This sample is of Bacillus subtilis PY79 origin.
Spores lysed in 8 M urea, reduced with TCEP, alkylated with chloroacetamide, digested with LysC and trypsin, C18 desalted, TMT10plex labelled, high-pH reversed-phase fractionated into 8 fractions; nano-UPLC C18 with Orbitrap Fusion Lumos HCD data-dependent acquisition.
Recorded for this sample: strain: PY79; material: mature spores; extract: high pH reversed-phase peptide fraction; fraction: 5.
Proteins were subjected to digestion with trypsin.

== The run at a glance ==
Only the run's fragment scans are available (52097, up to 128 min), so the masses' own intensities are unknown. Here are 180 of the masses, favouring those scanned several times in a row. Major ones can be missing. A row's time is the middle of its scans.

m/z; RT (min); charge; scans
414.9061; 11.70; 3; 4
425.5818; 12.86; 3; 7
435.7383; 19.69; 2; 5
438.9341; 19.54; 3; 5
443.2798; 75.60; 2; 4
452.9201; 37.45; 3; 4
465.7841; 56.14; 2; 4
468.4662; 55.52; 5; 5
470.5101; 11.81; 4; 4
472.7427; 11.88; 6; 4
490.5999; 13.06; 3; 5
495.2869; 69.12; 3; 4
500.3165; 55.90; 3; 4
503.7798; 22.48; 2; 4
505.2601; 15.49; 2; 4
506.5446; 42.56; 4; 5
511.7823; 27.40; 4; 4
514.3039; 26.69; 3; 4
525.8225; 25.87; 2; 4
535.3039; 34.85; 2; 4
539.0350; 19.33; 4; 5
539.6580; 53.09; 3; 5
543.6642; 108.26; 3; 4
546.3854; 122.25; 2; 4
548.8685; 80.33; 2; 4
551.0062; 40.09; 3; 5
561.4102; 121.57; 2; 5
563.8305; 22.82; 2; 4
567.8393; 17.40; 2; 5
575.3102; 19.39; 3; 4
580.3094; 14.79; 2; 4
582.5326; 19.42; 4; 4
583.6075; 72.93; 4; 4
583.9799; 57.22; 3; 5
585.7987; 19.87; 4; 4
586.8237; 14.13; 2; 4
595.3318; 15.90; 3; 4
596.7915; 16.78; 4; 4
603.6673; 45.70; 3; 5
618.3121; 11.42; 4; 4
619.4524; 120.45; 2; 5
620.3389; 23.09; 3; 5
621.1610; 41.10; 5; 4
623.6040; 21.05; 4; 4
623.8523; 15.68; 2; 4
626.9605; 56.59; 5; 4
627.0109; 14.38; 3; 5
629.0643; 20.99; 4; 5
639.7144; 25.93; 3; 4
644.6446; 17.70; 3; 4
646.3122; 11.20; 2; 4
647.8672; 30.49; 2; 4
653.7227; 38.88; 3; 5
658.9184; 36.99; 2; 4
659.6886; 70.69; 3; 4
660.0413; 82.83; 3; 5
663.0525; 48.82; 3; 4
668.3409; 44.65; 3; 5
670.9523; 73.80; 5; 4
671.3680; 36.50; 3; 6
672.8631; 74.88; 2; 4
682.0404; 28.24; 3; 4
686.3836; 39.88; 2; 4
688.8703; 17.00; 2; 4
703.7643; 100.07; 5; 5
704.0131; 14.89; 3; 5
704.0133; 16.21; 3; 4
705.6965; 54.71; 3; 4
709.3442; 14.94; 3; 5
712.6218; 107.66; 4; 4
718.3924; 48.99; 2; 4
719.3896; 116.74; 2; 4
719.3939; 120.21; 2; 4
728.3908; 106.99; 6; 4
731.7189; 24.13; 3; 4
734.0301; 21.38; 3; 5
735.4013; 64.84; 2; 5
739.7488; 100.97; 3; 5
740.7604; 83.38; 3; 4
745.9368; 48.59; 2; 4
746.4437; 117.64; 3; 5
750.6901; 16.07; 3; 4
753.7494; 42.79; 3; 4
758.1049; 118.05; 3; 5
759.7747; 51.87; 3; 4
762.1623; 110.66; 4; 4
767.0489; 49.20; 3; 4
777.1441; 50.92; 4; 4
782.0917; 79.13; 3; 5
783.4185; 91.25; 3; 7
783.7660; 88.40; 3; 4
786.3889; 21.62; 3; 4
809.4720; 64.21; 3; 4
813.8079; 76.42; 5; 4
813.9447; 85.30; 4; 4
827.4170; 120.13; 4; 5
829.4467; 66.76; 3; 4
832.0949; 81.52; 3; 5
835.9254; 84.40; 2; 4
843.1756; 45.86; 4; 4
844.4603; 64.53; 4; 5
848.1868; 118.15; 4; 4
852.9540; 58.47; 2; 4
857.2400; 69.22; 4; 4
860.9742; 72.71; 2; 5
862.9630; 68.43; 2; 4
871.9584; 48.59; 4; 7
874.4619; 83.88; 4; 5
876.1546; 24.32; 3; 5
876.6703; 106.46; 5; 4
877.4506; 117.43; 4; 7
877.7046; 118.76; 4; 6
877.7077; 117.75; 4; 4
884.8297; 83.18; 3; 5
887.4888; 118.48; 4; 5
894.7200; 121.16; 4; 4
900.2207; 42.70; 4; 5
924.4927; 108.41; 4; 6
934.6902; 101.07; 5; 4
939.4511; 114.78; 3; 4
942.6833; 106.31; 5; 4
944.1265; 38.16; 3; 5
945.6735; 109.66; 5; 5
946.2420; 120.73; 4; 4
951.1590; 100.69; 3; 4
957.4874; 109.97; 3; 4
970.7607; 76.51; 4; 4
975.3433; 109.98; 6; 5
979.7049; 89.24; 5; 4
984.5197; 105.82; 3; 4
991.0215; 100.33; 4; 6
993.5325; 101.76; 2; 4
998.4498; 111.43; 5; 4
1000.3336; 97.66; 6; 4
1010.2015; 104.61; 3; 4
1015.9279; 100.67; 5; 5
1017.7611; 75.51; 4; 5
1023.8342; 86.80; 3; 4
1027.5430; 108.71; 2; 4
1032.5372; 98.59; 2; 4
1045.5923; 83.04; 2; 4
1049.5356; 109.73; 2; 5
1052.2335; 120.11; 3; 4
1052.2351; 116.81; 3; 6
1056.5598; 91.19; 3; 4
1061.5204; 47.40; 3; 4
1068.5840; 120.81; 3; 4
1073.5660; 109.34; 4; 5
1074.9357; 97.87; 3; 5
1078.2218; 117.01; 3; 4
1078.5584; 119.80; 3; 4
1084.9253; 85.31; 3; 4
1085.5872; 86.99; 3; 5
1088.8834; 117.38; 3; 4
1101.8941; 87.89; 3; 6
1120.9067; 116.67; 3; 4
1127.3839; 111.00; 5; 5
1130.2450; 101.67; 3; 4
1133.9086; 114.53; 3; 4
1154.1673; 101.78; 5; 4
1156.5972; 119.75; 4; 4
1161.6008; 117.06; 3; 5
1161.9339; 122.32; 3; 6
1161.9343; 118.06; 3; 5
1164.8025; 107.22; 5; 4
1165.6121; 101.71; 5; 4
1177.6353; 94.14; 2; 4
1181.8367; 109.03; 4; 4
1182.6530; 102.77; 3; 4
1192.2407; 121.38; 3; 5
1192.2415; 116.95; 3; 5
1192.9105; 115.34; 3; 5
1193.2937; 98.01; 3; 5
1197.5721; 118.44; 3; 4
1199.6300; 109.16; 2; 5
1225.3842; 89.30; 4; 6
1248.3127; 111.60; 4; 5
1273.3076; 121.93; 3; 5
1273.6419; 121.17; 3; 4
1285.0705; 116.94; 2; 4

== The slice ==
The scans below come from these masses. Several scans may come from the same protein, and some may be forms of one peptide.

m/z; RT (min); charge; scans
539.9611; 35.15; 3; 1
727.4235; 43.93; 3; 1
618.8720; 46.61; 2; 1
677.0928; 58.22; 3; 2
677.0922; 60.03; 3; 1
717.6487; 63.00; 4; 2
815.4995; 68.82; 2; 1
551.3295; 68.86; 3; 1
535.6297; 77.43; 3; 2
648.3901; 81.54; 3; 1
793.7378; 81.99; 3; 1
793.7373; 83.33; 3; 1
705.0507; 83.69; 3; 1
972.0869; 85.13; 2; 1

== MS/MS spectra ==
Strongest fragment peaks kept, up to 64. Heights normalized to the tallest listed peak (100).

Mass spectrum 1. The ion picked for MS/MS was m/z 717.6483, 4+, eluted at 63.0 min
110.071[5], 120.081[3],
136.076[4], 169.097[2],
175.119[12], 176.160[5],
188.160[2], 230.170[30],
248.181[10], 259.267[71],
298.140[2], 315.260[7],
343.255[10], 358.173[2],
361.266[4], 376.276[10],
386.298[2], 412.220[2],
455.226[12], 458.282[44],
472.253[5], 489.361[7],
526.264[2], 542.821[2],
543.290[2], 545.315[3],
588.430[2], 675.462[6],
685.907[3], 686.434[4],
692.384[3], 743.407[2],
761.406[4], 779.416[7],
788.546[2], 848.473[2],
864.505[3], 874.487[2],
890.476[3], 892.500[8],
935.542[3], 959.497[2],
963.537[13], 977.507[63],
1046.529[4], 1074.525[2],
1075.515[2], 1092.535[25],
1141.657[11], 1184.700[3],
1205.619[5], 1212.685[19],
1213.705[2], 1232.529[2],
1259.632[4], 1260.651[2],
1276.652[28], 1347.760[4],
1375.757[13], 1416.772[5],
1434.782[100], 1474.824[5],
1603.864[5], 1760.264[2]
ID: (+229.16)-RIEAVTGQGAYVEM(+15.99)NSQISVLK(+229.16) [90%]
Protein: Alanine--tRNA ligase (alaS, O34526)
What each peak is:
imm(Y)	136.076
whole tag	230.170
y1	376.276
y2	489.361
b8++	542.821
y3	588.430
y4	675.462
y5	788.546
b9	1141.657
a10	1184.700
b10	1212.685
a11	1347.760
b11	1375.757
b12	1474.824
b13	1603.864

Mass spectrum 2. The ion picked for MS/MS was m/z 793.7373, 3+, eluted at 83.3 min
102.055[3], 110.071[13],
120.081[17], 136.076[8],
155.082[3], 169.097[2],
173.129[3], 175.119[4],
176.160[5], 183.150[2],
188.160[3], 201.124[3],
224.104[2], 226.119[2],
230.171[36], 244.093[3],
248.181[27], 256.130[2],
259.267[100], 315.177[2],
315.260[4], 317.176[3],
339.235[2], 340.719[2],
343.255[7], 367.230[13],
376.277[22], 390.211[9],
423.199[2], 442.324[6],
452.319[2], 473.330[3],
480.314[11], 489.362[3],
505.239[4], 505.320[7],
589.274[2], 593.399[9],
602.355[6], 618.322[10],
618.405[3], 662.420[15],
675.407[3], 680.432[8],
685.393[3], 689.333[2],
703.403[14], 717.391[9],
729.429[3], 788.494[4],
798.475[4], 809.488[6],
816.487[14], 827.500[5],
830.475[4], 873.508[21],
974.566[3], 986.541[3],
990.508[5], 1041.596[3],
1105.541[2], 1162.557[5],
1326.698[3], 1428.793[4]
ID: (+229.16)-HIISFFNEGDC(+57.02)LVLN(+0.98)NTR [98%]
Protein: S-adenosylmethionine:tRNA ribosyltransferase-isomerase (queA, O32054)
What each peak is:
imm(E)	102.055
imm(H)	110.071
imm(F)	120.081
y1	175.119
whole tag	230.171
a1	339.235
b4++	340.719
b1	367.230
y3	390.211
a2	452.319
b2	480.314
y4	505.239
b3	593.399
y5	618.322
b4-H2O	662.420
b4	680.432
y6	717.391
b5-H2O	809.488
b5	827.500
y7	830.475
b6	974.566
y8	990.508
y9	1105.541
y10	1162.557

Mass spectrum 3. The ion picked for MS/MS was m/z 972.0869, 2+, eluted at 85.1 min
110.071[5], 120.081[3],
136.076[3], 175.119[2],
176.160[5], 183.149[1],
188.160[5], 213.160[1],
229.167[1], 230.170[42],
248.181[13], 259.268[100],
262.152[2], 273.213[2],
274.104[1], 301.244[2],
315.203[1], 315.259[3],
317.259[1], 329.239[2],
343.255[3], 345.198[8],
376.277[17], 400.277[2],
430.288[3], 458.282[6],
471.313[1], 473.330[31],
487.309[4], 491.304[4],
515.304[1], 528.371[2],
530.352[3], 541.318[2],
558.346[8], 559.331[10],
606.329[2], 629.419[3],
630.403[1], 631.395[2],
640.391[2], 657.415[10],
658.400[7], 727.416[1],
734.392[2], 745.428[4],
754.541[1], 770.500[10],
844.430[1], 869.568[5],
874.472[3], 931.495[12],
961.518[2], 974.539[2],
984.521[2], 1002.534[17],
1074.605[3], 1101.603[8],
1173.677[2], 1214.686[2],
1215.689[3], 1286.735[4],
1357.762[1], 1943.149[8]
ID: (+229.16)-LGSAVIVLGAVQN(+0.98)DK(+229.16) [95%]
Protein: Alanine--tRNA ligase (alaS, O34526)
What each peak is:
whole tag	230.170
a1	315.259
b1	343.255
y1	376.277
b2	400.277
b3	487.309
y2	491.304
a4	530.352
b4	558.346
y3	606.329
a5	629.419
b5	657.415
y4	734.392
b6	770.500
b7	869.568
y7	961.518
y8	1074.605
y9	1173.677

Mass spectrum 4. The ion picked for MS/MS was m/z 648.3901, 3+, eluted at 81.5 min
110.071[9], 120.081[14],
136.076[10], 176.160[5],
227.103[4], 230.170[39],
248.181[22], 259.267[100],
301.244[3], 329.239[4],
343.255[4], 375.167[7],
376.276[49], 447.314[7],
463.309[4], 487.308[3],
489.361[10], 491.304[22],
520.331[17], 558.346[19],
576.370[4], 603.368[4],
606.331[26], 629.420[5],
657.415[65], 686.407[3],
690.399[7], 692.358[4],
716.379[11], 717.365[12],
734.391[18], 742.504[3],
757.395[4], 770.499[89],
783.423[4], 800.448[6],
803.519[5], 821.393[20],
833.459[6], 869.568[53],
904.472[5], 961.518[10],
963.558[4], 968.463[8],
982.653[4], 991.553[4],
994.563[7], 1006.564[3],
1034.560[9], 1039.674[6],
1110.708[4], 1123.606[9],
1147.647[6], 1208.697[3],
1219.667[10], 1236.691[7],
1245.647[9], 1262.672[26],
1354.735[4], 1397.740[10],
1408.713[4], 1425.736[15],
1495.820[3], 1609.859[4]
Same neutral mass as scan 3, at another charge, but 4 min earlier. The peaks in common include scan 3's b5, b6, b7, y1, y2, y3, y4 and y7.
ID: (+229.16)-LGSAVIVLGAVQN(+0.98)DK(+229.16) [99%]
Protein: Alanine--tRNA ligase (alaS, O34526)
What each peak is:
whole tag	230.170
b1	343.255
y1	376.276
b3	487.308
y2	491.304
b4	558.346
y3	606.331
a5	629.420
b5	657.415
y4-H2O	716.379
y4-NH3	717.365
y4	734.391
a6	742.504
b6	770.499
y5	833.459
b7	869.568
y7	961.518
b8	982.653
b9	1039.674
b10	1110.708

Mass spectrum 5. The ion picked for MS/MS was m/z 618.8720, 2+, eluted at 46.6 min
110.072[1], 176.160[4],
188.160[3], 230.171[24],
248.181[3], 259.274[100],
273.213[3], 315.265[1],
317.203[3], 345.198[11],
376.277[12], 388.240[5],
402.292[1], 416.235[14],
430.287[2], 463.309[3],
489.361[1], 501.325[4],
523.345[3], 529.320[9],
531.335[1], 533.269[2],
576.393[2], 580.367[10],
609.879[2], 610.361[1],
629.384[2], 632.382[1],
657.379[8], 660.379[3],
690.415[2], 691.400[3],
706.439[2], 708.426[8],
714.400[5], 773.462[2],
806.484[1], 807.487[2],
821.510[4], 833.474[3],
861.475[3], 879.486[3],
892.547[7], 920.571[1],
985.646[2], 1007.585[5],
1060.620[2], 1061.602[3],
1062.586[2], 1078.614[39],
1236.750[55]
ID: (+229.16)-DAIQGFK(+229.16) [99%]
Protein: Acetoin:2,6-dichlorophenolindophenol oxidoreductase subunit alpha (acoA, O31404)
What each peak is:
whole tag	230.171
a1	317.203
b1	345.198
y1	376.277
a2	388.240
b2	416.235
a3	501.325
y2	523.345
b3	529.320
y3	580.367
parent-NH3++	610.361
a4	629.384
b4	657.379
y4-H2O	690.415
y4-NH3	691.400
y4	708.426
b5	714.400
y5	821.510
a6	833.474
b6	861.475
y6	892.547

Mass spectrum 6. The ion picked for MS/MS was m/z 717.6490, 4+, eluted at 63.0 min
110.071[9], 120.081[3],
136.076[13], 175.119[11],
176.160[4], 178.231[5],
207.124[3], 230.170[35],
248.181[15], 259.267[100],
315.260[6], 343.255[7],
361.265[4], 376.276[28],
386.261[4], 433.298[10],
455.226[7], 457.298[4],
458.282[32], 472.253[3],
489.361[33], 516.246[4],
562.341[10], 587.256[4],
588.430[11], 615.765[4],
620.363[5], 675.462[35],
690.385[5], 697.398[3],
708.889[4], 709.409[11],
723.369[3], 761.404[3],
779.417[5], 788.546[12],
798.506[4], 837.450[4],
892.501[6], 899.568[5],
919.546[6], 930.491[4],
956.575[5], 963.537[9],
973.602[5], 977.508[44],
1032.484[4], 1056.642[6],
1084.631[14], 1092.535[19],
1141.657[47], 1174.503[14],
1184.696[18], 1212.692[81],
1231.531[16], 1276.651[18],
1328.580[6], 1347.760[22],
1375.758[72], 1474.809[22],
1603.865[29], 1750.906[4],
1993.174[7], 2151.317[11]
The same precursor as scan 1 and at about the same time. The peaks in common include scan 1's b10, b11, b13, y1, y2, y3, y4 and y5.
ID: (+229.16)-RIEAVTGQGAYVEM(+15.99)NSQISVLK(+229.16) [99%]
Protein: Alanine--tRNA ligase (alaS, O34526)
What each peak is:
imm(Y)	136.076
whole tag	230.170
y1	376.276
y5-NH3++	386.261
y2	489.361
y3	588.430
y4	675.462
y5	788.546
b5	798.506
b7	956.575
a8	1056.642
b8	1084.631
b9	1141.657
a10	1184.696
b10	1212.692
a11	1347.760
b11	1375.758
b13	1603.865
b14	1750.906

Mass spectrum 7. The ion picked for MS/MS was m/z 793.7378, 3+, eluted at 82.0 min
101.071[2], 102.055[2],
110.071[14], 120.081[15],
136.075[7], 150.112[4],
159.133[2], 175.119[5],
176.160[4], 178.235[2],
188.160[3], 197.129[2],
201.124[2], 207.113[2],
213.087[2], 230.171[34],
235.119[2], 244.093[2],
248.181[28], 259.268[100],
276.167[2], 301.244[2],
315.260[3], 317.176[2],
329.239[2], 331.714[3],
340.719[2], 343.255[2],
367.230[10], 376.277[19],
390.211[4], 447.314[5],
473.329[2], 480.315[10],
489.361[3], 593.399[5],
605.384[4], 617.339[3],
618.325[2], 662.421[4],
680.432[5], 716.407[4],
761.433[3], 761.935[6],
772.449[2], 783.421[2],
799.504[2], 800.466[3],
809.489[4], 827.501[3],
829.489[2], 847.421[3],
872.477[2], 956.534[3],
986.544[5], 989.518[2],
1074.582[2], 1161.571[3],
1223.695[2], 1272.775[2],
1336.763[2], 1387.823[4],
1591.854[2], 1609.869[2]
Same precursor as scan 2. A modification may sit on another residue here, which would move the fragments between the two sites. Shared peaks include scan 2's b1, b2, b3, b4, b4++, b5, y1 and y3.
ID: (+229.16)-HIISFFN(+0.98)EGDC(+57.02)LVLNNTR [75%] / (+229.16)-HIISFFNEGDC(+57.02)LVLNNTR via the M+1 peak [15%]
Protein: S-adenosylmethionine:tRNA ribosyltransferase-isomerase (queA, O32054)
What each peak is (best match):
imm(E)	102.055
imm(H)	110.071
imm(F)	120.081
y1	175.119
whole tag	230.171
y2	276.167
b4-H2O++	331.714
b4++	340.719
b1	367.230
y3	390.211
b2	480.315
b3	593.399
y5	617.339
b4-H2O	662.421
b4	680.432
y6	716.407
a5	799.504
b5-H2O	809.489
b5	827.501
y7	829.489
y8	989.518
y10	1161.571

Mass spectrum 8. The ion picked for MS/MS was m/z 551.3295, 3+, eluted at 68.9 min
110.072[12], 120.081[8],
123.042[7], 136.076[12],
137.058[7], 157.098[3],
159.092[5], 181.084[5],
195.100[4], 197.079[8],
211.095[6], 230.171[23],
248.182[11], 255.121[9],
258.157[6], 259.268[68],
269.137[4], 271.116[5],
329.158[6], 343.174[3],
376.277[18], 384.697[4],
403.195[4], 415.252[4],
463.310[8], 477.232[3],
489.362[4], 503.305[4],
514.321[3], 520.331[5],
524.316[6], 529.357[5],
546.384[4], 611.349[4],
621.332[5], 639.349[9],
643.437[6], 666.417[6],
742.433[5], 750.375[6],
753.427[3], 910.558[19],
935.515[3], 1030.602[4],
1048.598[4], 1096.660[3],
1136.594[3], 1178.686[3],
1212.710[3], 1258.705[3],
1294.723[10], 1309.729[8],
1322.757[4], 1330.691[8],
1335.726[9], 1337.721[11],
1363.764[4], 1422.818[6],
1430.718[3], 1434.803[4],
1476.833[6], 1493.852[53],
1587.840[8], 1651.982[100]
ID: unidentified

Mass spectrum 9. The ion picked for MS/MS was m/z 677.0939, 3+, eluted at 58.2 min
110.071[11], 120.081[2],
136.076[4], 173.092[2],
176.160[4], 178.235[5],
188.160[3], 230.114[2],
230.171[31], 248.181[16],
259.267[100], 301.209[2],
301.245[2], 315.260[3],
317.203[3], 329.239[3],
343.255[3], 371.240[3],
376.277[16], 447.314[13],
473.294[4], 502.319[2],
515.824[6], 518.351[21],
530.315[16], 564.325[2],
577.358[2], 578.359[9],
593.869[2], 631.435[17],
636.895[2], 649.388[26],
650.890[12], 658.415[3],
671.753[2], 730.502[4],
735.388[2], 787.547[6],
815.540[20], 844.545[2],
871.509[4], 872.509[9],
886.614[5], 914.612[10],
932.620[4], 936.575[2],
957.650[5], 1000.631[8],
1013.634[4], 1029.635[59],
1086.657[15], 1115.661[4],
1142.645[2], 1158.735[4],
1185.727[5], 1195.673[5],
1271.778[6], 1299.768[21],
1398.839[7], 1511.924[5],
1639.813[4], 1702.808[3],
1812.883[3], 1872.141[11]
ID: (+229.16)-VK(+229.16)EVDGVNVLAAK(+229.16) [99%]
Protein: Alanine--tRNA ligase (alaS, O34526)
What each peak is:
whole tag	230.171
a1	301.245
b1	329.239
y1	376.277
y2	447.314
y3	518.351
y4	631.435
y5	730.502
a3	787.547
b3	815.540
y6	844.545
a4	886.614
b4	914.612
y8	1000.631
b5	1029.635
b6	1086.657
y9	1115.661
b7	1185.727
a8	1271.778
b8	1299.768
b9	1398.839
b10	1511.924

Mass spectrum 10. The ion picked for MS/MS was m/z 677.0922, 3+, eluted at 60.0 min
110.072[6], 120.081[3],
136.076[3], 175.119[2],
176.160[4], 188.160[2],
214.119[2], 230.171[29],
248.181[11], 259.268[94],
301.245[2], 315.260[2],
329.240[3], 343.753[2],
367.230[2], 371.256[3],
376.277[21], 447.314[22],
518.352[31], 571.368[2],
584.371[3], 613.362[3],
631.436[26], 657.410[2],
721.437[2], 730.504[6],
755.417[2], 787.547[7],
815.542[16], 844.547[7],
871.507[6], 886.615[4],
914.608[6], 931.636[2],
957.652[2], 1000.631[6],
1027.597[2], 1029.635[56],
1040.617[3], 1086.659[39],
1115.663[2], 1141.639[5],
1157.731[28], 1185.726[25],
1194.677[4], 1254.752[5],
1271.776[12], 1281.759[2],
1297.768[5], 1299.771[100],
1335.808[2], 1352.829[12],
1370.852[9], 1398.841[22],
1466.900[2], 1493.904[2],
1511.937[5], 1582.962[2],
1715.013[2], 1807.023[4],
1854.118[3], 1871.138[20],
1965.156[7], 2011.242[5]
The same precursor as scan 9, but 2 min later. Shared peaks include scan 9's y1, y2, y3, y4, y5, y6, y8 and y9.
ID: (+229.16)-VK(+229.16)EVDGVNVLAAK(+229.16) [99%]
Protein: Alanine--tRNA ligase (alaS, O34526)
What each peak is:
internal VN	214.119
whole tag	230.171
a1	301.245
b1	329.240
b2++	343.753
y1	376.277
y2	447.314
y3	518.352
y4	631.436
y5	730.504
a3	787.547
b3	815.542
y6	844.547
a4	886.615
b4	914.608
y8	1000.631
b5	1029.635
b6	1086.659
y9	1115.663
a7	1157.731
b7	1185.726
a8	1271.776
b8-H2O	1281.759
b8	1299.771
a9	1370.852
b9	1398.841
b10-H2O	1493.904
b10	1511.937
b11	1582.962

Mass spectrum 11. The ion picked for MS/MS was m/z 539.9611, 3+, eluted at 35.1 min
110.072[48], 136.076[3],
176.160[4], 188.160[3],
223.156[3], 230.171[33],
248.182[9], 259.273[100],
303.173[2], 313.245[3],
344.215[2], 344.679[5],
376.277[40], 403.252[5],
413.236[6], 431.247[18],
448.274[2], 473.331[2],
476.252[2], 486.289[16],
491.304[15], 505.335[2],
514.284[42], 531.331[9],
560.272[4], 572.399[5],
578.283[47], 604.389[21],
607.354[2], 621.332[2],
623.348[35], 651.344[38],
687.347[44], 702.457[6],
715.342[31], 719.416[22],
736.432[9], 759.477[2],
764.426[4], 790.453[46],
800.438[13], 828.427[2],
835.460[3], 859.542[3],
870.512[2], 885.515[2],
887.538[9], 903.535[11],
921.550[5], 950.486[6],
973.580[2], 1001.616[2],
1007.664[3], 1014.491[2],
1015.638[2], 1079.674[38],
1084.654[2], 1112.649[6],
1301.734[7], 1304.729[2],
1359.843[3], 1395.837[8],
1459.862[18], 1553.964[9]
ID: (+229.16)-GGSM(+15.99)HIADLDK(+229.16) [99%]
Protein: Acetoin:2,6-dichlorophenolindophenol oxidoreductase subunit alpha (acoA, O31404)
What each peak is:
imm(H)	110.072
whole tag	230.171
b2	344.215
y1	376.277
a3	403.252
b3-H2O	413.236
b3	431.247
y2	491.304
b4-CH4SO	514.284
b4-H2O	560.272
b4	578.283
y3	604.389
b5-CH4SO	651.344
a5	687.347
b5	715.342
y4	719.416
b6-CH4SO	764.426
y5	790.453
b6	828.427
b7-CH4SO	835.460
y6	903.535
b8	1014.491

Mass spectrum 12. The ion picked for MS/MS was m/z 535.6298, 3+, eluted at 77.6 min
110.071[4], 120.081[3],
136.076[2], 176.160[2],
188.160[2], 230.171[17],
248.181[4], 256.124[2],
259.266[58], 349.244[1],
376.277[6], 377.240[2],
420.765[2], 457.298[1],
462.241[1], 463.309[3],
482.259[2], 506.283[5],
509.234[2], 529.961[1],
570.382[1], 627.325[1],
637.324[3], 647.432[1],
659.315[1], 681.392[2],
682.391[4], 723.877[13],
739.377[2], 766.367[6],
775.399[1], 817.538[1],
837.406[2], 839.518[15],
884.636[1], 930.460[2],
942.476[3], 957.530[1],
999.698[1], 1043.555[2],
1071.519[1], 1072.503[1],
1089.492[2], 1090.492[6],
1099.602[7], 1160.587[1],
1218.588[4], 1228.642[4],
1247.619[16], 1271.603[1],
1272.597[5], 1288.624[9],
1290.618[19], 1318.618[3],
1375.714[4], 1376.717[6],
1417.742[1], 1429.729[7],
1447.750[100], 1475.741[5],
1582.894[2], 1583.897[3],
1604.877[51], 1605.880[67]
ID: no reliable match

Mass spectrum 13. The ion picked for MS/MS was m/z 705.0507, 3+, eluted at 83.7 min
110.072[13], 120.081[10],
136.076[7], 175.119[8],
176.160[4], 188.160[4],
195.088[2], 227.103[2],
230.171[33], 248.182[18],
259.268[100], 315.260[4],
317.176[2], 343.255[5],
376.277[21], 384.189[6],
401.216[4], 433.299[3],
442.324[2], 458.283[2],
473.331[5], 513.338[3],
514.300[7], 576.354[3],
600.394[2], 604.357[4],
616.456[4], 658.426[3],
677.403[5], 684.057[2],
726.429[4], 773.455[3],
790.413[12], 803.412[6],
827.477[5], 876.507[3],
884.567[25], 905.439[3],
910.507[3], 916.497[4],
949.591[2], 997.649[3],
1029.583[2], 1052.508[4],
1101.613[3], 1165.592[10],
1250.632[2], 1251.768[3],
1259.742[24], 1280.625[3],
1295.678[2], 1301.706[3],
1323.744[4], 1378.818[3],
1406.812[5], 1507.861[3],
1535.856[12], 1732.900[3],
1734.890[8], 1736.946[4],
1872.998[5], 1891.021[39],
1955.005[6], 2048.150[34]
ID: (+229.16)-M(+15.99)K(+229.16)VDLFDFELPER [90%]
Protein: S-adenosylmethionine:tRNA ribosyltransferase-isomerase (queA, O32054)
What each peak is:
imm(F)	120.081
y1	175.119
whole tag	230.171
y3-NH3	384.189
y3	401.216
y4	514.300
y6	790.413
b4-CH4SO	884.567
y7	905.439
b5-CH4SO	997.649
y8	1052.508
y9	1165.592
b7-CH4SO	1259.742
y10	1280.625
b7	1323.744
b8-CH4SO	1406.812
b9-CH4SO	1535.856
y12	1736.946
Further peaks fit a co-eluting peptide: (+229.16)-GTSDNVLLLLHGTGGNEHDLLSLGR (4+), giving y6 658.426, y7 773.455, b6 803.412, b7 916.497, b8 1029.583

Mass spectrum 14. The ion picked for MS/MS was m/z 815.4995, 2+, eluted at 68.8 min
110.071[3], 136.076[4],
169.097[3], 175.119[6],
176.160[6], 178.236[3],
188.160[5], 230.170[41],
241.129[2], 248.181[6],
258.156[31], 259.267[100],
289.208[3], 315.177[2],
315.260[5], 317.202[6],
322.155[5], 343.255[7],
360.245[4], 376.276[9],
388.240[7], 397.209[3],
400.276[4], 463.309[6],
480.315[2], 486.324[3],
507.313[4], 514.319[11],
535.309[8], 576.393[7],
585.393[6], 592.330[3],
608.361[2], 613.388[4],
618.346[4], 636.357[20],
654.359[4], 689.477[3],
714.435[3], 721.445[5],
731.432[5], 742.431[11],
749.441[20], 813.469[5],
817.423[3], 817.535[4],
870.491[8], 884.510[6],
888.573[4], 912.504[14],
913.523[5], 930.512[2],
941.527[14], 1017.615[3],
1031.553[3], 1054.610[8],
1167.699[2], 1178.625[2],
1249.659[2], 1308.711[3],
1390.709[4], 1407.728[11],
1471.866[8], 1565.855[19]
ID: (+229.16)-LGNVEAGAILSK(+229.16) [99%]
Protein: Alanine--tRNA ligase (alaS, O34526)
What each peak is:
whole tag	230.170
a1	315.260
b1	343.255
y1	376.276
b2	400.276
y2	463.309
a3	486.324
b3	514.319
y3	576.393
a4	585.393
b4	613.388
y4	689.477
a5	714.435
b5	742.431
b6	813.469
y6	817.535
b7	870.491
y7	888.573
b8	941.527
y8	1017.615
b9	1054.610
b10	1167.699
Further peaks fit a co-eluting peptide: (+229.16)-SAFTLYPAIDM(+15.99)R (2+), giving y1 175.119, y2 322.155, b2 388.240, b3 535.309, b4 636.357, b5 749.441, b6 912.504, b10 1308.711

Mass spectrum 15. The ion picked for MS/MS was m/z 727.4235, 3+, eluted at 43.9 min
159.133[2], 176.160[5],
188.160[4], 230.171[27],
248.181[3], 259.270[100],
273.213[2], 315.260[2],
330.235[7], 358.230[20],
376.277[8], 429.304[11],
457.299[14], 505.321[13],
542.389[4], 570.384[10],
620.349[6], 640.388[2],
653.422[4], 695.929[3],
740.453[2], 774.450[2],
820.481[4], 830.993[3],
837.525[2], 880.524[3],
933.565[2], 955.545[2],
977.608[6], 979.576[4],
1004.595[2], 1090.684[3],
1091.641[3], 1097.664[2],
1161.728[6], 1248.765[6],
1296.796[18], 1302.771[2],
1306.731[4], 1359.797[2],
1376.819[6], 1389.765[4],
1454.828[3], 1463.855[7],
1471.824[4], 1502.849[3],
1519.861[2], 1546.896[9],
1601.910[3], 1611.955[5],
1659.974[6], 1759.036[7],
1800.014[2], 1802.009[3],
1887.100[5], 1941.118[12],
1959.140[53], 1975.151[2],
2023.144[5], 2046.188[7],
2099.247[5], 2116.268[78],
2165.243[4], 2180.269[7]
ID: (+229.16)-QVLM(+15.99)SQSALK(+229.16)DEK(+229.16) [99%]
Protein: Uncharacterized protein YojN (yojN, O31850)
What each peak is:
whole tag	230.171
a1	330.235
b1	358.230
y1	376.277
a2	429.304
b2	457.299
y2	505.321
a3	542.389
b3	570.384
y3	620.349
b4-CH4SO	653.422
b5-CH4SO	740.453
b7-CH4SO	955.545
y4	977.608
y5	1090.684
y6	1161.728
y7	1248.765
y8-NH3	1359.797
y8	1376.819
y9	1463.855
y10-CH4SO	1546.896
b11-CH4SO	1611.955
y11-CH4SO	1659.974
y12-CH4SO	1759.036
parent	2180.269

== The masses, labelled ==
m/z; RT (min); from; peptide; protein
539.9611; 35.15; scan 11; (+229.16)-GGSM(+15.99)HIADLDK(+229.16); acoA
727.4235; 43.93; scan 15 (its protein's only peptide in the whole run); (+229.16)-QVLM(+15.99)SQSALK(+229.16)DEK(+229.16); yojN (rests on one peptide)
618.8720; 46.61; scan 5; (+229.16)-DAIQGFK(+229.16); acoA
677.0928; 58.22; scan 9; (+229.16)-VK(+229.16)EVDGVNVLAAK(+229.16); alaS
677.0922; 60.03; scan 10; (+229.16)-VK(+229.16)EVDGVNVLAAK(+229.16); alaS
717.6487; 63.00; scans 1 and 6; (+229.16)-RIEAVTGQGAYVEM(+15.99)NSQISVLK(+229.16); alaS
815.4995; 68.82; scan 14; (+229.16)-LGNVEAGAILSK(+229.16); alaS
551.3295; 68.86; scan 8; not assigned; -
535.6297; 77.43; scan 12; not assigned; -
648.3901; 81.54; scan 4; (+229.16)-LGSAVIVLGAVQN(+0.98)DK(+229.16); alaS
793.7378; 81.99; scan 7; (+229.16)-HIISFFN(+0.98)EGDC(+57.02)LVLNNTR (uncertain); queA
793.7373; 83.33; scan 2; (+229.16)-HIISFFNEGDC(+57.02)LVLN(+0.98)NTR; queA
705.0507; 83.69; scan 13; (+229.16)-M(+15.99)K(+229.16)VDLFDFELPER; queA
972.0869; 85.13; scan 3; (+229.16)-LGSAVIVLGAVQN(+0.98)DK(+229.16); alaS

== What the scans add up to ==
- Scans 1, 3, 4, 6, 9, 10 and 14: 4 peptides of Alanine--tRNA ligase (alaS, O34526). These scans cover residues 696-717, 755-779 and 799-813 of its 878 residues.
- Scans 2, 7 and 13: 2 peptides of S-adenosylmethionine:tRNA ribosyltransferase-isomerase (queA, O32054). These scans cover residues 1-13 and 45-62 of its 342 residues.
- Scans 5 and 11: 2 peptides of Acetoin:2,6-dichlorophenolindophenol oxidoreductase subunit alpha (acoA, O31404). These scans cover residues 105-115 and 273-279 of its 333 residues.